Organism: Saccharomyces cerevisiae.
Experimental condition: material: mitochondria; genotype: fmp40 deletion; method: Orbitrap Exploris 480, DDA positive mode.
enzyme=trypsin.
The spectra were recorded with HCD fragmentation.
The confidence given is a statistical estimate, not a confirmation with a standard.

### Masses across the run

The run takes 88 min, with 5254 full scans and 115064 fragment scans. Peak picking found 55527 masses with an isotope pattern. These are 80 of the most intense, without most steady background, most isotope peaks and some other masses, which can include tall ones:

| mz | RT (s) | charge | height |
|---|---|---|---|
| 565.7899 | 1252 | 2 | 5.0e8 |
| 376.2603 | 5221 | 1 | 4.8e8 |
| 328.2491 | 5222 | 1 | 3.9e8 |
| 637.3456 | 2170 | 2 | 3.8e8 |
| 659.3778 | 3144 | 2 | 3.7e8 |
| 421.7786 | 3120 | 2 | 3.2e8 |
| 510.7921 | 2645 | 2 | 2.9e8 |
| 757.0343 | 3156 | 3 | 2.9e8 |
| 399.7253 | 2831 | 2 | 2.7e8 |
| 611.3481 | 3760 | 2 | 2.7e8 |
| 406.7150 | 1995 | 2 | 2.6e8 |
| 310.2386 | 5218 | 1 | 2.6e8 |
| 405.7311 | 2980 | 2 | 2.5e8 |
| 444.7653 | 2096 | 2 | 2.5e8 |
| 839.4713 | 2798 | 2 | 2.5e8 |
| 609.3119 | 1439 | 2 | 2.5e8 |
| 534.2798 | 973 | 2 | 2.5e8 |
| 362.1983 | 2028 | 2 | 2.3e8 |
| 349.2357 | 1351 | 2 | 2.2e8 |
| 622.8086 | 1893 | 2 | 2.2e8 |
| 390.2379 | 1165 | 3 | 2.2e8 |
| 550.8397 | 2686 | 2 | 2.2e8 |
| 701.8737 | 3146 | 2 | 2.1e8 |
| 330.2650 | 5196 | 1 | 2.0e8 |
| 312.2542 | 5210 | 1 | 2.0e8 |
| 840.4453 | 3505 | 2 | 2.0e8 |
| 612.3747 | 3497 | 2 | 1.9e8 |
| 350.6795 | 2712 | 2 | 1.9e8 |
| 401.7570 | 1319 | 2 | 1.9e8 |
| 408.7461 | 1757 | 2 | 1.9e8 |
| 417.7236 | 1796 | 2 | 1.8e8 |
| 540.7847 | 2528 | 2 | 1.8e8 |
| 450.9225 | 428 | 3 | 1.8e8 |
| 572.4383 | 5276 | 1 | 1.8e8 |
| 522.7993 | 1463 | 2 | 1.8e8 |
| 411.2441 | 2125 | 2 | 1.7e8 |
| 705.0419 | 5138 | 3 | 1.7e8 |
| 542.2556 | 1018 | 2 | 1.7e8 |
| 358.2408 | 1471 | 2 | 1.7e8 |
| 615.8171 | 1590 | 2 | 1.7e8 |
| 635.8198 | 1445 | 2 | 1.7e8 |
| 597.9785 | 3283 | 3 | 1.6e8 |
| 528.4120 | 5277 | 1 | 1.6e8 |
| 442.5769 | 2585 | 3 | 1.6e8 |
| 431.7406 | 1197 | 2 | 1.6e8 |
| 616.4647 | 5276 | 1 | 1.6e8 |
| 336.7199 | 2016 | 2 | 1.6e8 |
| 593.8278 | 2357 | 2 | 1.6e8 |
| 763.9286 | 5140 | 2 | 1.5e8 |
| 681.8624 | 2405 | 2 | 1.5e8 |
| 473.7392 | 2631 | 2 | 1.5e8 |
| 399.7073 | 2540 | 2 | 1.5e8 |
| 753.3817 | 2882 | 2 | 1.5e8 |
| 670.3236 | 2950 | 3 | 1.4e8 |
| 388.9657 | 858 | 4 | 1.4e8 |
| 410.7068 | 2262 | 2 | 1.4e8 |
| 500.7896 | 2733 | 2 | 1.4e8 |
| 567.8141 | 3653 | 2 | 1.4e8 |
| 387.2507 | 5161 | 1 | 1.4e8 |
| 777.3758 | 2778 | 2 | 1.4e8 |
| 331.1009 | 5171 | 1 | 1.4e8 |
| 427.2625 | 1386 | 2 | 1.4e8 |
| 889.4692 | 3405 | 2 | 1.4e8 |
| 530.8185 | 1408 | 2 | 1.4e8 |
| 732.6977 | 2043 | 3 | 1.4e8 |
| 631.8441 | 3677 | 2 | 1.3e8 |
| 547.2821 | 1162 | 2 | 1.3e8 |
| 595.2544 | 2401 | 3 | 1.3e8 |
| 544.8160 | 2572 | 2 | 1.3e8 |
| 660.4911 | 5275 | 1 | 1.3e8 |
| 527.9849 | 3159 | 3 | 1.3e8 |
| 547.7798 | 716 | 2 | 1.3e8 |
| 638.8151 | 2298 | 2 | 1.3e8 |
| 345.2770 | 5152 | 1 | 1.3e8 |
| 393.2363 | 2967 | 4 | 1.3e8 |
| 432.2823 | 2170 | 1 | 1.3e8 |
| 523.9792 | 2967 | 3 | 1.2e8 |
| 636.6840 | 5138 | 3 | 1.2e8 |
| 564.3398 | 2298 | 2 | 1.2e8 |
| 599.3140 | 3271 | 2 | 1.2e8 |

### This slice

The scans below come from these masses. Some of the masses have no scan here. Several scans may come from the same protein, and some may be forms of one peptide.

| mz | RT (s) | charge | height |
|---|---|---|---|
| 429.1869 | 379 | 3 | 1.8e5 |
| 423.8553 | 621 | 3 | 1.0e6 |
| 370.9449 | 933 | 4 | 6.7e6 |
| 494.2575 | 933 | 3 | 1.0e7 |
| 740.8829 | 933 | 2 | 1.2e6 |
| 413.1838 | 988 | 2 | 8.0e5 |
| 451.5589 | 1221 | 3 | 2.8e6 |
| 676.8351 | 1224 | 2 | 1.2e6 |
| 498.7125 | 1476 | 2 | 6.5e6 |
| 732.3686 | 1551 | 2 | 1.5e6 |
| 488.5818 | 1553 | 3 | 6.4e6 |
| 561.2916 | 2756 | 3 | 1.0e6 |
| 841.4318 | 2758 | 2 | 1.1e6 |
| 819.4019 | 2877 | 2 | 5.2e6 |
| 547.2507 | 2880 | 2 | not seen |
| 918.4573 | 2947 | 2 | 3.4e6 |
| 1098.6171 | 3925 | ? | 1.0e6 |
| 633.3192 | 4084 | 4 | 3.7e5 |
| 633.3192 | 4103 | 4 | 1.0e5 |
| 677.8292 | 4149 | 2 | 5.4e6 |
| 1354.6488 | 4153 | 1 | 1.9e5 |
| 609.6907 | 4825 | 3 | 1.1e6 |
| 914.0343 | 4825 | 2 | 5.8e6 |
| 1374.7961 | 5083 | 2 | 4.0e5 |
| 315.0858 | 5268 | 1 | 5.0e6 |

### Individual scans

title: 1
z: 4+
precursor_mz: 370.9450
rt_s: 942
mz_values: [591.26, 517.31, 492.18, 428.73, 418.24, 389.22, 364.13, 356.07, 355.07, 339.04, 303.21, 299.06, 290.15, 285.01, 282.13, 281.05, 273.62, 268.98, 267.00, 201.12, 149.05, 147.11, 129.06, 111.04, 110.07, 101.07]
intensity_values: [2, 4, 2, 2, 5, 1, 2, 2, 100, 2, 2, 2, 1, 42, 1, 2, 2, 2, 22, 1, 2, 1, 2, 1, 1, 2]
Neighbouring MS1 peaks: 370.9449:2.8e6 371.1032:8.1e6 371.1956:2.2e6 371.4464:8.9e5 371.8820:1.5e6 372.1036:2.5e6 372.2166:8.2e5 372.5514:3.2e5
Candidate: QDHQVQDLVDRK (fairly confident, 90%)
Source protein: MICOS complex subunit MIC12 (MIC12, P38341)
Marked peaks:
y1: 147.11
y2: 303.21
y3: 418.24
y4: 517.31
y7-17^2: 428.73
b3-17: 364.13
b4-17: 492.18
b5-17: 591.26
a1: 101.07
immonium H: 110.07

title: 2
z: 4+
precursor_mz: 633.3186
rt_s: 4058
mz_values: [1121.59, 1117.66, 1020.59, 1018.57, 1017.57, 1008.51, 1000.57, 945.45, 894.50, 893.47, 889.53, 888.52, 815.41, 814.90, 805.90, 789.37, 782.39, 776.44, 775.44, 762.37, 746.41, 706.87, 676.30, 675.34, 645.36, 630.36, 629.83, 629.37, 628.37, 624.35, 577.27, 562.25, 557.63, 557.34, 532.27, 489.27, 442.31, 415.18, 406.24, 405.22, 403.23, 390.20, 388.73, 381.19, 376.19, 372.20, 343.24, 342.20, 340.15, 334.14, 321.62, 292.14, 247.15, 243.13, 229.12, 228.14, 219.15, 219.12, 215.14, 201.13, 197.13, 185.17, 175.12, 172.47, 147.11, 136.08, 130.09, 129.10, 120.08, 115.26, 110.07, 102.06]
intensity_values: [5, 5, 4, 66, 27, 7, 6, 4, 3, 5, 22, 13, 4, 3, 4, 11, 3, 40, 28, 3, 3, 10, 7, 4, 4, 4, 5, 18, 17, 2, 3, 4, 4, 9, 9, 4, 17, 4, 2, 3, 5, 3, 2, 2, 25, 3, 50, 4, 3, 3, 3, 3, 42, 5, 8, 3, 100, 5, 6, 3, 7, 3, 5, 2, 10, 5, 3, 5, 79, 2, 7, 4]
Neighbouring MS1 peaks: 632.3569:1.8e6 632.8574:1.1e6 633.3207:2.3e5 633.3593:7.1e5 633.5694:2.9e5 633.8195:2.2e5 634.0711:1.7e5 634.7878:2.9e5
Candidate: NYHFNLIDTPGHIDFTIEVER (confident, 99%)
Source protein: Elongation factor G, mitochondrial (MEF1, P25039)
Marked peaks:
y1: 175.12
y3: 403.23
y4: 532.27
y5: 645.36
y6: 746.41
y7: 893.47
y8: 1008.51
y9: 1121.59
y10^2: 629.83
y12^2: 706.87
y14^2: 814.90
b3: 415.18
b4: 562.25
b5: 676.30
b6: 789.37
y14-18^2: 805.90
internal-PGH: 292.14
immonium E: 102.06
immonium H: 110.07
immonium F: 120.08
immonium Y: 136.08
Another precursor seems to contribute: FVELFADVPVK/2 at m/z 632.36, with y1 147.11, b2 247.15, y3 343.24, b3 376.19, y4 442.31, b4 489.27, y5 557.34, y6 628.37, y7 775.44, y8 888.52, y9 1017.57

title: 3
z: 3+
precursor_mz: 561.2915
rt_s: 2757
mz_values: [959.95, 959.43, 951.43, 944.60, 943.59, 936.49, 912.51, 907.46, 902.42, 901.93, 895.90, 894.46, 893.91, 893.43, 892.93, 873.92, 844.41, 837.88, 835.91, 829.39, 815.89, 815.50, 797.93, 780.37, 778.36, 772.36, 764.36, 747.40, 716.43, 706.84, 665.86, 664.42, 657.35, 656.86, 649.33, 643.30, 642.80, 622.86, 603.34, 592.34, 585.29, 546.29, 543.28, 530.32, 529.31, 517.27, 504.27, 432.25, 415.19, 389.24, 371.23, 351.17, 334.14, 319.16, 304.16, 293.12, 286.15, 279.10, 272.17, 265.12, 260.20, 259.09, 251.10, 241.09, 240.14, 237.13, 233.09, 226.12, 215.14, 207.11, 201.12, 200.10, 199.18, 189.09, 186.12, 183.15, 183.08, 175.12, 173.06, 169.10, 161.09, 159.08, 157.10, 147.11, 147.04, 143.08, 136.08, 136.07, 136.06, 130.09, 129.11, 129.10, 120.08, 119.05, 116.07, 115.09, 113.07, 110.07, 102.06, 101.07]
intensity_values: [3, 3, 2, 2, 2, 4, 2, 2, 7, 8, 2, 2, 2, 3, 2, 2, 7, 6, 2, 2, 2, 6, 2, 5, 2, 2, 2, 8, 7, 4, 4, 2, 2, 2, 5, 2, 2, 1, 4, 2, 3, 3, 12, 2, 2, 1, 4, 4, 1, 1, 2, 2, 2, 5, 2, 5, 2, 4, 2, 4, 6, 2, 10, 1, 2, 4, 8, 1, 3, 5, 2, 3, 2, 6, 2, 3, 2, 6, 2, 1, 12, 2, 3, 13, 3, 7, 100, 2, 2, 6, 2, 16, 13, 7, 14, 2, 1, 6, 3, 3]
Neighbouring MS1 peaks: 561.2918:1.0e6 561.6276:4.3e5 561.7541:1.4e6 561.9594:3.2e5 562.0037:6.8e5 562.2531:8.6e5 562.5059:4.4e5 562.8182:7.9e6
Candidate: STYEEEKVLVDEIK (confident, 99%)
Source protein: Elongation factor G, mitochondrial (MEF1, P25039)
Marked peaks:
y1: 147.11
y2: 260.20
y3: 389.24
y4: 504.27
y5: 603.34
y6: 716.43
y7: 815.50
y8: 943.59
y11^2: 665.86
y12^2: 747.40
y13^2: 797.93
b2: 189.09
y1-18: 129.10
y1-17: 130.09
y3-18: 371.23
y10-18^2: 592.34
y11-18^2: 656.86
y11-17^2: 657.35
b3-18: 334.14
a2: 161.09
immonium E: 102.06
immonium Y: 136.08

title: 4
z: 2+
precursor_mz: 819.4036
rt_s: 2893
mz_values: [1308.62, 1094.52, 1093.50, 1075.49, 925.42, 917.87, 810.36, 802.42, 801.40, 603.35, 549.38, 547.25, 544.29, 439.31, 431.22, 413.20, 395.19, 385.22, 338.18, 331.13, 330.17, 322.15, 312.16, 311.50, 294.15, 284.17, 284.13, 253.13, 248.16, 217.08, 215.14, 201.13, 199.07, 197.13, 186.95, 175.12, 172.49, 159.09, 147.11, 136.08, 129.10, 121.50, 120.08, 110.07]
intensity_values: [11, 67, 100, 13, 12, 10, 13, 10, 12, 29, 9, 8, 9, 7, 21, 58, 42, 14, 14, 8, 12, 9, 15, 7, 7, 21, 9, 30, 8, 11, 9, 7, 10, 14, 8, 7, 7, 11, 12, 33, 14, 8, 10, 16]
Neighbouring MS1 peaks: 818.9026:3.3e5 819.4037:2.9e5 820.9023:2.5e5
Candidate: ESITIPADFDYTHK with an M+1 precursor (confident, 98%)
Source protein: Elongation factor G, mitochondrial (MEF1, P25039)
Marked peaks:
y1: 147.11
y3: 385.22
y7: 925.42
y9: 1093.50
y9^2: 547.25
b2: 217.08
b3: 330.17
b4: 431.22
y1-18: 129.10
y9-18: 1075.49
b2-18: 199.07
b3-18: 312.16
b4-18: 413.20
internal-IT-18: 197.13
internal-SI: 201.13
internal-IT: 215.14
internal-PAD: 284.13
immonium H: 110.07
immonium F: 120.08
immonium Y: 136.08

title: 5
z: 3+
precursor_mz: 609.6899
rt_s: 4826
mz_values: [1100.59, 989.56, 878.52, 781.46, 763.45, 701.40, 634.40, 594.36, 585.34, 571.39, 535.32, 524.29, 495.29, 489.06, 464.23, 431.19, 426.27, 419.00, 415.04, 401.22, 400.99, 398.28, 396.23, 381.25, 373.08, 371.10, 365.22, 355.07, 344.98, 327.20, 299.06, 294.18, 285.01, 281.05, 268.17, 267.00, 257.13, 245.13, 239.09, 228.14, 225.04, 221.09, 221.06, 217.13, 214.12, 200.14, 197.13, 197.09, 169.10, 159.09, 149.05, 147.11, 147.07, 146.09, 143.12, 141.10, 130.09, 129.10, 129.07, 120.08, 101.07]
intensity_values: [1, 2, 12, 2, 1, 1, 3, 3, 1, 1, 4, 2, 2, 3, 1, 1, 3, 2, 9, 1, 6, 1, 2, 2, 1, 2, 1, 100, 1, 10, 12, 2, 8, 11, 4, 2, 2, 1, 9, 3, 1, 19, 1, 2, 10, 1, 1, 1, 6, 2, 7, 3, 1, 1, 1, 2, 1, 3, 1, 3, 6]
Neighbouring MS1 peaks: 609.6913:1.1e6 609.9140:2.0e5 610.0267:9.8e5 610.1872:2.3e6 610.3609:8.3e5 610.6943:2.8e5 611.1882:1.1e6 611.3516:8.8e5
Candidate: VNLVPAVQQPFVGLAFK (confident, 99%)
Source protein: Elongation factor G, mitochondrial (MEF1, P25039)
Marked peaks:
y1: 147.11
y2: 294.18
y3: 365.22
y5: 535.32
y5^2: 268.17
y6: 634.40
y7: 781.46
y8: 878.52
y13^2: 701.40
b2: 214.12
b3: 327.20
b4: 426.27
b6: 594.36
y1-18: 129.10
y1-17: 130.09
y9-17: 989.56
b2-17: 197.09
a4: 398.28
internal-LVPA: 381.25
internal-PAVQ: 396.23
internal-PFVG: 401.22
internal-PAVQQ: 524.29
internal-PFVGLA: 585.34
immonium Q: 101.07
immonium F: 120.08

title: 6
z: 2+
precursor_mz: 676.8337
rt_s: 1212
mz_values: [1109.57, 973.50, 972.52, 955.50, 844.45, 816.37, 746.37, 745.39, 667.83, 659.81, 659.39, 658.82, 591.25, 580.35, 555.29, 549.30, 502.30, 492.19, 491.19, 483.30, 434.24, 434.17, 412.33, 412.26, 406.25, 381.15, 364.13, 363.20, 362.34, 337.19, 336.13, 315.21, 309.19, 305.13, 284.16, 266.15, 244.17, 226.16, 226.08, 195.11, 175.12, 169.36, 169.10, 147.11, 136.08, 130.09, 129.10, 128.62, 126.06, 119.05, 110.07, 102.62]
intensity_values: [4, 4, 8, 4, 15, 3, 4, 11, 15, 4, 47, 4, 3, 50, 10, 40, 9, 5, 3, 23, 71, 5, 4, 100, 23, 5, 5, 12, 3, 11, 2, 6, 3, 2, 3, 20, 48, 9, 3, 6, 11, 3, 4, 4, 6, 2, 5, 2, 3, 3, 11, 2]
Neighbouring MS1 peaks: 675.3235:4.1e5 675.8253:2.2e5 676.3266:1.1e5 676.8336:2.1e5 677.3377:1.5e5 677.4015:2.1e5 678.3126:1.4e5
Candidate: QDHQVQDLVDR (confident, 99%)
Source protein: MICOS complex subunit MIC12 (MIC12, P38341)
Marked peaks:
y1: 175.12
y4: 502.30
y6: 745.39
y7: 844.45
y8: 972.52
y9: 1109.57
y9^2: 555.29
b3: 381.15
b2-18: 226.08
b3-17: 364.13
b4-17: 492.19
b5-17: 591.25
precursor-18^2: 667.83
immonium H: 110.07

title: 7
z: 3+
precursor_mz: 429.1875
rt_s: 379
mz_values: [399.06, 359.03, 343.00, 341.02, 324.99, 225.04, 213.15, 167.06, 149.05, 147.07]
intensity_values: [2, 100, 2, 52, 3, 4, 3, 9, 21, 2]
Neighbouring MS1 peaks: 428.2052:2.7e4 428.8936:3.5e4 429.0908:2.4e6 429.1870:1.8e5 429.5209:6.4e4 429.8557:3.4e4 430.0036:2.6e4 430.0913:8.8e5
Candidate: M[Oxidation]DSM[Oxidation]DLEREK (tentative, 60%)
Source protein: Elongation factor G, mitochondrial (MEF1, P25039), if the peptide is right
Marked peaks: -

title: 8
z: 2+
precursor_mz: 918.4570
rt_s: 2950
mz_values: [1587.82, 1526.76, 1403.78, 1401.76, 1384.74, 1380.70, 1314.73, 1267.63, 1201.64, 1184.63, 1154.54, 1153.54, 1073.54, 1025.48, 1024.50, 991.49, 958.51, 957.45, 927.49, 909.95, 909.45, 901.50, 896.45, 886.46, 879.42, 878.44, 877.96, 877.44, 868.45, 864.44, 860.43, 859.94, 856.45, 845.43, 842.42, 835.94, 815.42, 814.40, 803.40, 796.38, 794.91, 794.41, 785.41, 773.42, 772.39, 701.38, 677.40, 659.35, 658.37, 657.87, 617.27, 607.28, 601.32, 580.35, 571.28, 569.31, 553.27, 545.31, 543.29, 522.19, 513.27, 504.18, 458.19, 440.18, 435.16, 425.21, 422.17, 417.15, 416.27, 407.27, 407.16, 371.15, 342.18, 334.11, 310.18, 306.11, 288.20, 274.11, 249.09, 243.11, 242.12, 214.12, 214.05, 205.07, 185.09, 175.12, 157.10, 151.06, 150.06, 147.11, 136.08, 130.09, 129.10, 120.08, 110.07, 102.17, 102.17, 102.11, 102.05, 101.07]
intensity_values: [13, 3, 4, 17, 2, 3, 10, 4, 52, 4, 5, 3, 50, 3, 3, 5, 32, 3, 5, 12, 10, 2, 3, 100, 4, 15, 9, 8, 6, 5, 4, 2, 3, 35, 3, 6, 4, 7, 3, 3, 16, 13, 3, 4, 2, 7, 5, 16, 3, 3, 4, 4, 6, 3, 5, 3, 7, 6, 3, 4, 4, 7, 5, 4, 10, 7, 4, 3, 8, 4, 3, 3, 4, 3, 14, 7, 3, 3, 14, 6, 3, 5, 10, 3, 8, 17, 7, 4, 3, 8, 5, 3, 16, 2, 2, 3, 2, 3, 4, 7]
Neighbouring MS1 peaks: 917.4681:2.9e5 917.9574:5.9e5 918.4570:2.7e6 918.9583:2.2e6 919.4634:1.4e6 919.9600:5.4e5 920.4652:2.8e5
Candidate: TM[Oxidation]GESIKDIWNEQIR (confident, 99%)
Source protein: MICOS complex subunit MIC12 (MIC12, P38341)
Marked peaks:
y1: 175.12
y2: 288.20
y3: 416.27
y4: 545.31
y5: 659.35
y6: 845.43
y7: 958.51
y8: 1073.54
y9: 1201.64
y9^2: 601.32
y10: 1314.73
y10^2: 657.87
y11: 1401.76
y11^2: 701.38
y13: 1587.82
y13^2: 794.41
b2: 249.09
b3: 306.11
b4: 435.16
b5: 522.19
b9: 991.49
y9-17: 1184.63
y11-17: 1384.74
y13-18^2: 785.41
b2-64: 185.09
b3-64: 242.12
b4-18: 417.15
b5-64: 458.19
b5-18: 504.18
b6-64: 571.28
b6-18: 617.27
b8-64: 814.40
a4: 407.16
precursor-64^2: 886.46
precursor-18^2: 909.45
precursor-17^2: 909.95
internal-M[Oxidation]G: 205.07
internal-GES: 274.11
internal-M[Oxidation]GE: 334.11
immonium Q: 101.07
immonium E: 102.05
y10^2 M+1: 658.37
y13^2 M+1: 794.91

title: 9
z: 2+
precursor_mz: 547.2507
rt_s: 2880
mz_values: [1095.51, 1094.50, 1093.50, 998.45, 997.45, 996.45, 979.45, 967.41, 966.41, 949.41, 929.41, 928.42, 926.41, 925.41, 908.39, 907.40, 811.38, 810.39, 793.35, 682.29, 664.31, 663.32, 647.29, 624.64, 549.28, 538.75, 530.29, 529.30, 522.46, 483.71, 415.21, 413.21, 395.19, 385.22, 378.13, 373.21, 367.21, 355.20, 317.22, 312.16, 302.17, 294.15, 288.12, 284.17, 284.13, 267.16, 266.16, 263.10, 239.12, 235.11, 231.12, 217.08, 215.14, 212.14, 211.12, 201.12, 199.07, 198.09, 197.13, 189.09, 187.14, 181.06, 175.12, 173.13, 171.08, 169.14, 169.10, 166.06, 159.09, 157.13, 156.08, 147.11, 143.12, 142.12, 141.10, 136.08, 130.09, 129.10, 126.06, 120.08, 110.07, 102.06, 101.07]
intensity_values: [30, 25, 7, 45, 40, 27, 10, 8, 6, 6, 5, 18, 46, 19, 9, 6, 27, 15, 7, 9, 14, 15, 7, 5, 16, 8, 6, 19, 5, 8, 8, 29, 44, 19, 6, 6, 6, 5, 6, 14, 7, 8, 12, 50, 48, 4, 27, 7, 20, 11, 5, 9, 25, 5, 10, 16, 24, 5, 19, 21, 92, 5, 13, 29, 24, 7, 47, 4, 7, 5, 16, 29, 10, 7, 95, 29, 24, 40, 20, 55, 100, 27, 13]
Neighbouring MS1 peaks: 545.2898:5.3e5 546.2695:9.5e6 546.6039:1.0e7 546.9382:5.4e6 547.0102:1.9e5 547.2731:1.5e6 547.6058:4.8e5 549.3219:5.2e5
Candidate: PADFDYTHK (confident, 99%)
Source protein: Elongation factor G, mitochondrial (MEF1, P25039)
Marked peaks:
y1: 147.11
y2: 284.17
y3: 385.22
y5: 663.32
y6: 810.39
y7: 925.41
y8: 996.45
b2: 169.10
b3: 284.13
y1-18: 129.10
y1-17: 130.09
y2-18: 266.16
y7-18: 907.40
a2: 141.10
precursor: 1093.50
internal-DFD: 378.13
immonium H: 110.07
immonium F: 120.08
immonium Y: 136.08

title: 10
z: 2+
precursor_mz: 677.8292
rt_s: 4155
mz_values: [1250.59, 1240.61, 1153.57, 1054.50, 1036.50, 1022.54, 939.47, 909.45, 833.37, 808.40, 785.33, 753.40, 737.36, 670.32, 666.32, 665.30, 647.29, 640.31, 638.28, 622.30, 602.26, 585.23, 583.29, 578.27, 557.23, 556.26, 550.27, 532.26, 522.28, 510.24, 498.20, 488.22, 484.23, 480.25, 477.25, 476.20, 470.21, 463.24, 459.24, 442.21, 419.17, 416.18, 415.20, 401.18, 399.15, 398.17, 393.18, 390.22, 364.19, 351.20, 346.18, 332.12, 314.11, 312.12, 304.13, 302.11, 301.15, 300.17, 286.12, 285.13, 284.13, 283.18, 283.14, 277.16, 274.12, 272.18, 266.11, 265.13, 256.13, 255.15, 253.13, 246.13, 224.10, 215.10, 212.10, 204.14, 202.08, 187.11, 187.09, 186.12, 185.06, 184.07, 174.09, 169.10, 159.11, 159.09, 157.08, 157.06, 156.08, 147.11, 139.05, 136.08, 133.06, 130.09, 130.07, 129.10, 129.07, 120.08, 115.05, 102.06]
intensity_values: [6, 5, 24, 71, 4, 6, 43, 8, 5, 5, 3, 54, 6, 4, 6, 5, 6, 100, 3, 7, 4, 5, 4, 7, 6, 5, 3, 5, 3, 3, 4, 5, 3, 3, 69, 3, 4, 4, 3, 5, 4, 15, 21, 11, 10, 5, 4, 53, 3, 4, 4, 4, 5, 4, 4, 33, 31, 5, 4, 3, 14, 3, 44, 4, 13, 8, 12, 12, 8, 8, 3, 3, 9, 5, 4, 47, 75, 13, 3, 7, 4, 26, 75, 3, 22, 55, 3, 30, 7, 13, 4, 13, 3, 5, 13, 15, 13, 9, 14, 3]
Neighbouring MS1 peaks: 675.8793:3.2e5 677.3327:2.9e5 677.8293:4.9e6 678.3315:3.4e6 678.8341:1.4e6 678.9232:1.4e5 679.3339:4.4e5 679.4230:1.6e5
Candidate: NSVDWIYSWGK (confident, 99%)
Source protein: MICOS complex subunit MIC12 (MIC12, P38341)
Marked peaks:
y1: 147.11
y2: 204.14
y3: 390.22
y4: 477.25
y5: 640.31
y6: 753.40
y7: 939.47
y8: 1054.50
y9: 1153.57
y10: 1240.61
b2: 202.08
b3: 301.15
b4: 416.18
b5: 602.26
y1-18: 129.10
y1-17: 130.09
y2-18: 186.12
y2-17: 187.11
y5-18: 622.30
y8-18: 1036.50
b2-18: 184.07
b2-17: 185.06
b3-18: 283.14
b3-17: 284.13
b4-18: 398.17
b4-17: 399.15
b5-17: 585.23
a2: 174.09
internal-VD: 215.10
internal-SW-28: 246.13
internal-WI-28: 272.18
internal-SW: 274.12
internal-IY: 277.16
internal-WI: 300.17
internal-DW: 302.11
internal-IYS-18: 346.18
internal-IYS: 364.19
internal-VDW: 401.18
internal-DWI: 415.20
internal-WIY: 463.24
internal-SVDW: 488.22
internal-DWIY: 578.27
immonium Y: 136.08
immonium W: 159.09

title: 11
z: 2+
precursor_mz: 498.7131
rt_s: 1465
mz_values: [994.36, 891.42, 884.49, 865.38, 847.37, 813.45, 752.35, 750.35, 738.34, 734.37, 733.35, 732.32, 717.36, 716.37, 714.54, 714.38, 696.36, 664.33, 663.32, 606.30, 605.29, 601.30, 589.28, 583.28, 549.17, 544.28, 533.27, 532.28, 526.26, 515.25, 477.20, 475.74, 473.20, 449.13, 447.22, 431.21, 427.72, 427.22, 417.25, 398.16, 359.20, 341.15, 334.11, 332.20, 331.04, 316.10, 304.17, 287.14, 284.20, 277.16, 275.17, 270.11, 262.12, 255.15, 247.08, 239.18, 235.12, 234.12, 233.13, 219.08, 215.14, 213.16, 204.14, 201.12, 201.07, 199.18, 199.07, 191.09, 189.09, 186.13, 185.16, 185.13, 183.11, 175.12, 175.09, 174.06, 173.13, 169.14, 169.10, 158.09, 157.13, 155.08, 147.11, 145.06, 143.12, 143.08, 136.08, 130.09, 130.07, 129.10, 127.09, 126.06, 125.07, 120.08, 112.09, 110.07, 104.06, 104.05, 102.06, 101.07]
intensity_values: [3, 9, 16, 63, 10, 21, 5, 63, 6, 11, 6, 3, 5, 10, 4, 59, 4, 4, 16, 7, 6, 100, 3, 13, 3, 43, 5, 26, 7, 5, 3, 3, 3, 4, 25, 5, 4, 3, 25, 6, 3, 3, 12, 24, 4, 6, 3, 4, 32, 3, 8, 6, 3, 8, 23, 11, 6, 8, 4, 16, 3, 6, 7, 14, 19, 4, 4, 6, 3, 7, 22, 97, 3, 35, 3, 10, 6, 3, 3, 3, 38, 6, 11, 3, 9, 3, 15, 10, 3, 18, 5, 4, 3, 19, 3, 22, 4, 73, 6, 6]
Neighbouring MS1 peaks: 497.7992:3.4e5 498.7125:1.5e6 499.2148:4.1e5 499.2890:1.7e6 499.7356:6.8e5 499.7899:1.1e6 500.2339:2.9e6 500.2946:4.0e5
Candidate: MDSMDLER (confident, 99%)
Source protein: Elongation factor G, mitochondrial (MEF1, P25039)
Marked peaks:
y1: 175.12
y2: 304.17
y3: 417.25
y4: 532.28
y5: 663.32
y6: 750.35
y7: 865.38
b2: 247.08
b3: 334.11
y1-17: 158.09
y2-17: 287.14
y4-17: 515.25
y7-18: 847.37
b3-18: 316.10
a2: 219.08
internal-DSMD: 449.13
immonium E: 102.06
immonium M: 104.05
immonium R-17: 112.09

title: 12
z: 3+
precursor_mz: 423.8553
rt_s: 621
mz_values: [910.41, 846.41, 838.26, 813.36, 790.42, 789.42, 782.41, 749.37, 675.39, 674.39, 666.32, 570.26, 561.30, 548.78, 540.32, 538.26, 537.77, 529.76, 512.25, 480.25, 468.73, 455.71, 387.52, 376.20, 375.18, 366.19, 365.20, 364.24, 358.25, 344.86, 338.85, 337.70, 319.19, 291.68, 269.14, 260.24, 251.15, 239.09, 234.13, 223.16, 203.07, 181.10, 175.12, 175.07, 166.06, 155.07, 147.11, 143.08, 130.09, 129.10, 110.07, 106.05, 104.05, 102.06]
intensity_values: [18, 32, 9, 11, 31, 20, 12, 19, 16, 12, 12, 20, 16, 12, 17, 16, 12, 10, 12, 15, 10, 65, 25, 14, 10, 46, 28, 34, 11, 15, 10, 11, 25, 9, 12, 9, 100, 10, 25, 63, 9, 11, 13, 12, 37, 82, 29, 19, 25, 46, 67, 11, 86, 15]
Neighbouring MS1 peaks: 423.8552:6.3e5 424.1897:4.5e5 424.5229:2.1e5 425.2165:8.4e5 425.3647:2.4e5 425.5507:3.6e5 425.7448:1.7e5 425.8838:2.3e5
Candidate: MDSM[Oxidation]DLEREK (confident, 98%)
Source protein: Elongation factor G, mitochondrial (MEF1, P25039)
Marked peaks:
y1: 147.11
y4: 561.30
y5: 674.39
y5^2: 337.70
y6: 789.42
y7^2: 468.73
y8^2: 512.25
y1-18: 129.10
y1-17: 130.09
y8-64^2: 480.25
immonium E: 102.06
immonium M: 104.05

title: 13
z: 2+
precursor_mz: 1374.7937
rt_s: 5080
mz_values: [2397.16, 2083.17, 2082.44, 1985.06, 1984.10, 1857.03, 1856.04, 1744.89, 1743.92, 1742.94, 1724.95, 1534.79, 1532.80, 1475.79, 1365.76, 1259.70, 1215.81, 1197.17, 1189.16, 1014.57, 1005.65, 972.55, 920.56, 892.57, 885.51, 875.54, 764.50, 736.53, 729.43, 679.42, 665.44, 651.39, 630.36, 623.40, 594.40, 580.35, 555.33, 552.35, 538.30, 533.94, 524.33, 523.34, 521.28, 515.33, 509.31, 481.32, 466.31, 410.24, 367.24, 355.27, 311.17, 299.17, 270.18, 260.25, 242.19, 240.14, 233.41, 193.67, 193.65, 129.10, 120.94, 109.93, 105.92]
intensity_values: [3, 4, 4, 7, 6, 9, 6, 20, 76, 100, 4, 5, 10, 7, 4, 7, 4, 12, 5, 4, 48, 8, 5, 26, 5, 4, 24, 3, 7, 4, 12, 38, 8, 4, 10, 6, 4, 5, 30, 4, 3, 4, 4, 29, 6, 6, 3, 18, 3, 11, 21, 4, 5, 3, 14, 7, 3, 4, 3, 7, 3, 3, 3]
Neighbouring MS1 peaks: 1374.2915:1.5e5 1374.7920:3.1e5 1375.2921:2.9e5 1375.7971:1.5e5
Candidate: LKIPAAAVQIPIGSESSLSGVVDLINR with an M+1 precursor (confident, 99%)
Source protein: Elongation factor G, mitochondrial (MEF1, P25039)
Marked peaks:
y4: 515.33
y5: 630.36
y6: 729.43
y8: 885.51
y9: 972.55
y12: 1259.70
y14: 1475.79
y15: 1532.80
y17: 1742.94
y18: 1856.04
y19: 1984.10
y20: 2083.17
y24^2: 1197.17
b2: 242.19
b3: 355.27
b6: 594.40
b7: 665.44
b8: 764.50
b9: 892.57
b10: 1005.65
b12: 1215.81
y17-18: 1724.95
b9-17: 875.54
precursor-17^2: 1365.76
internal-PAA: 240.14
internal-AVQ: 299.17
internal-PAAA: 311.17
internal-PAAAV: 410.24
internal-PAAAVQ: 538.30
y18 M+1: 1857.03

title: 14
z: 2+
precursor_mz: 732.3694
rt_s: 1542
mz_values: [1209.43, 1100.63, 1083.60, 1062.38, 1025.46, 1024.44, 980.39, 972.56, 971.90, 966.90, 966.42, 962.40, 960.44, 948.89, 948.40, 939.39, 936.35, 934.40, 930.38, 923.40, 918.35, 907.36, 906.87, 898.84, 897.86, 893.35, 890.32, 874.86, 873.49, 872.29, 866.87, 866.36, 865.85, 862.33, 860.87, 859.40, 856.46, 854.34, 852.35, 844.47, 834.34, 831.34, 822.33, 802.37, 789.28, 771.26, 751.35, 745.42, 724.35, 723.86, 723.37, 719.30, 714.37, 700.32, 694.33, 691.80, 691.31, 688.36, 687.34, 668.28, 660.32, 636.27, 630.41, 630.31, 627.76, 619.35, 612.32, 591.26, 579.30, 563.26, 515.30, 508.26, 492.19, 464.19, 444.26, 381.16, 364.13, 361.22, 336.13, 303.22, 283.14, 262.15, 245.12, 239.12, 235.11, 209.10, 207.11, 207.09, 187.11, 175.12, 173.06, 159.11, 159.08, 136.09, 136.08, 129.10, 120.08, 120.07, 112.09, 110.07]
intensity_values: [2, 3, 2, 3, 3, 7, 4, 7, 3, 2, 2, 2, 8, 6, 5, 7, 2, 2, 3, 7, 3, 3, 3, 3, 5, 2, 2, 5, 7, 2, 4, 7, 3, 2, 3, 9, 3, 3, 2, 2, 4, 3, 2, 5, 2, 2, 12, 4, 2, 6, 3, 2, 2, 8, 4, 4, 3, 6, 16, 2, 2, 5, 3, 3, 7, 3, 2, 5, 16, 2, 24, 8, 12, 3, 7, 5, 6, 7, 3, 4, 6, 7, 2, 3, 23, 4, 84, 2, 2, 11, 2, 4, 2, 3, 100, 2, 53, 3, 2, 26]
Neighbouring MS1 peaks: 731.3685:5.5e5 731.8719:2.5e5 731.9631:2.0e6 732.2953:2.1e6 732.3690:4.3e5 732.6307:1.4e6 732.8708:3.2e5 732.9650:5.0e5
Candidate: [Gln->pyro-Glu]-QDHQVQDLVDRK (fairly confident, 90%)
Source protein: MICOS complex subunit MIC12 (MIC12, P38341)
Marked peaks:
y2: 303.22
y6: 745.42
y7: 873.49
y8: 972.56
y9: 1100.63
y10^2: 619.35
b3: 364.13
b4: 492.19
b5: 591.26
b6: 719.30
b7: 834.34
y1-18: 129.10
y7-17: 856.46
y9-17: 1083.60
b8-17: 930.38
a3: 336.13
a4: 464.19
a5: 563.26
precursor-18^2: 723.37
precursor-17^2: 723.86
immonium H: 110.07
immonium R-17: 112.09

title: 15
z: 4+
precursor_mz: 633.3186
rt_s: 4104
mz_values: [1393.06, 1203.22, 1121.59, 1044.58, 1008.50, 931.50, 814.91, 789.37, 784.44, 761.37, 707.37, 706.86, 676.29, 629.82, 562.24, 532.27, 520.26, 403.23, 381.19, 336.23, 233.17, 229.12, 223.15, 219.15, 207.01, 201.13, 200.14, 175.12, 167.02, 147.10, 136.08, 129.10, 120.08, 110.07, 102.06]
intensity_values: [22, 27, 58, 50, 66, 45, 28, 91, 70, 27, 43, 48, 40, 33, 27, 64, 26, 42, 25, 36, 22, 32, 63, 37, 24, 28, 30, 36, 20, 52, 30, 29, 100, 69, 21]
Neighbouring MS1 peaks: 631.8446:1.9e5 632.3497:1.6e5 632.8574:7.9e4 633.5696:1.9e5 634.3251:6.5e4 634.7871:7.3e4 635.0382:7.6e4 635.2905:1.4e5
The same precursor as scan 2. Recurring here: scan 2's y1, y3, y4, y8, y9, y10^2, y12^2 and y14^2.
Candidate: NYHFNLIDTPGHIDFTIEVER (confident, 99%)
Source protein: Elongation factor G, mitochondrial (MEF1, P25039)
Marked peaks:
y1: 175.12
y3: 403.23
y4: 532.27
y8: 1008.50
y9: 1121.59
y10^2: 629.82
y12^2: 706.86
y14^2: 814.91
b4: 562.24
b5: 676.29
b6: 789.37
a6: 761.37
internal-ID-28: 201.13
internal-ID: 229.12
immonium E: 102.06
immonium H: 110.07
immonium F: 120.08
immonium Y: 136.08

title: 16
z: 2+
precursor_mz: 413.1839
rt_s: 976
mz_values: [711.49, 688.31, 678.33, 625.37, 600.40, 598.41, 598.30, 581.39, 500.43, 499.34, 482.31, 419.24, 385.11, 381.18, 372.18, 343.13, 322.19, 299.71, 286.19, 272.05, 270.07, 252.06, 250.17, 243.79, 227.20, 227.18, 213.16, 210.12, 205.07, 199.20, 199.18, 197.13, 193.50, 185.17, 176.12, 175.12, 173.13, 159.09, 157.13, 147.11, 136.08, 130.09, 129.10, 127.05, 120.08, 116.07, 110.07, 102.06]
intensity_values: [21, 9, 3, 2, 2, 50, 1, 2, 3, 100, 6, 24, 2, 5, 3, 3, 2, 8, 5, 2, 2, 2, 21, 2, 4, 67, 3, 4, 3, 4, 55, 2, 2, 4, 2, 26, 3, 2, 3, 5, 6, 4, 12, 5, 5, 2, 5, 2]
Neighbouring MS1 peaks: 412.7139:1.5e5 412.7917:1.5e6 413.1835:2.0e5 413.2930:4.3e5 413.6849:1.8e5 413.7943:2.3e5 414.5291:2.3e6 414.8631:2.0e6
Candidate: M[Oxidation]GSDPFR (fairly confident, 90%)
Source protein: Elongation factor G, mitochondrial (MEF1, P25039)
Marked peaks:
y1: 175.12
y2: 322.19
y3: 419.24
y6: 678.33
b2: 205.07
b4-64: 343.13
precursor-64^2: 381.18
immonium F: 120.08

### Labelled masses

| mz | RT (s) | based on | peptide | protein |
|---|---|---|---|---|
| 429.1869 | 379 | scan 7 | M[Oxidation]DSM[Oxidation]DLEREK (uncertain) | MEF1, if the peptide is right |
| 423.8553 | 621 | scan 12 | MDSM[Oxidation]DLEREK | MEF1 |
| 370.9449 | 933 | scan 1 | QDHQVQDLVDRK | MIC12 |
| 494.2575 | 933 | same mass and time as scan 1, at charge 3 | QDHQVQDLVDRK | MIC12 |
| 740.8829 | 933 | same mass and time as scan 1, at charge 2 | QDHQVQDLVDRK | MIC12 |
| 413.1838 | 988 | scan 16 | M[Oxidation]GSDPFR | MEF1 |
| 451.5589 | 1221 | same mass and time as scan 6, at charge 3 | QDHQVQDLVDR | MIC12 |
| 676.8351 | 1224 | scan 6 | QDHQVQDLVDR | MIC12 |
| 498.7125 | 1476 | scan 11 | MDSMDLER | MEF1 |
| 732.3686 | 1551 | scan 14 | [Gln->pyro-Glu]-QDHQVQDLVDRK | MIC12 |
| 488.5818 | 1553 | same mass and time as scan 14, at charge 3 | [Gln->pyro-Glu]-QDHQVQDLVDRK | MIC12 |
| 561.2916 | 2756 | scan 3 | STYEEEKVLVDEIK | MEF1 |
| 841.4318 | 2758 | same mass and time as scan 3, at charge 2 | STYEEEKVLVDEIK | MEF1 |
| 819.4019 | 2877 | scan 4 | ESITIPADFDYTHK with an M+1 precursor | MEF1 |
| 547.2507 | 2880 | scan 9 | PADFDYTHK | MEF1 |
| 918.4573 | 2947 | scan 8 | TM[Oxidation]GESIKDIWNEQIR | MIC12 |
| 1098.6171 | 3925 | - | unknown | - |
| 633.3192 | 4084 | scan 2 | NYHFNLIDTPGHIDFTIEVER | MEF1 |
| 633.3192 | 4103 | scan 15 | NYHFNLIDTPGHIDFTIEVER | MEF1 |
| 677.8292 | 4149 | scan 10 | NSVDWIYSWGK | MIC12 |
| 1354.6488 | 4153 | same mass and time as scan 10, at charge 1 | NSVDWIYSWGK | MIC12 |
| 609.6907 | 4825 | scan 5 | VNLVPAVQQPFVGLAFK | MEF1 |
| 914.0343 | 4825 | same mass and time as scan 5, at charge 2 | VNLVPAVQQPFVGLAFK | MEF1 |
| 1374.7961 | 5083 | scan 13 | LKIPAAAVQIPIGSESSLSGVVDLINR with an M+1 precursor | MEF1 |
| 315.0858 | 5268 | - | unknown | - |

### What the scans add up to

- Scans 1, 6, 8, 10 and 14: 4 peptides of MICOS complex subunit MIC12 (MIC12, P38341). These scans cover residues 45-56 and 80-105 of its 106 residues.
- Scans 2, 3, 4, 5, 9, 11, 12, 13, 15 and 16: 9 peptides of Elongation factor G, mitochondrial (MEF1, P25039). These scans cover residues 43-56, 113-122, 141-161, 207-213, 222-248, 365-381 and 547-560 of its 761 residues. Scan 7 may belong here too.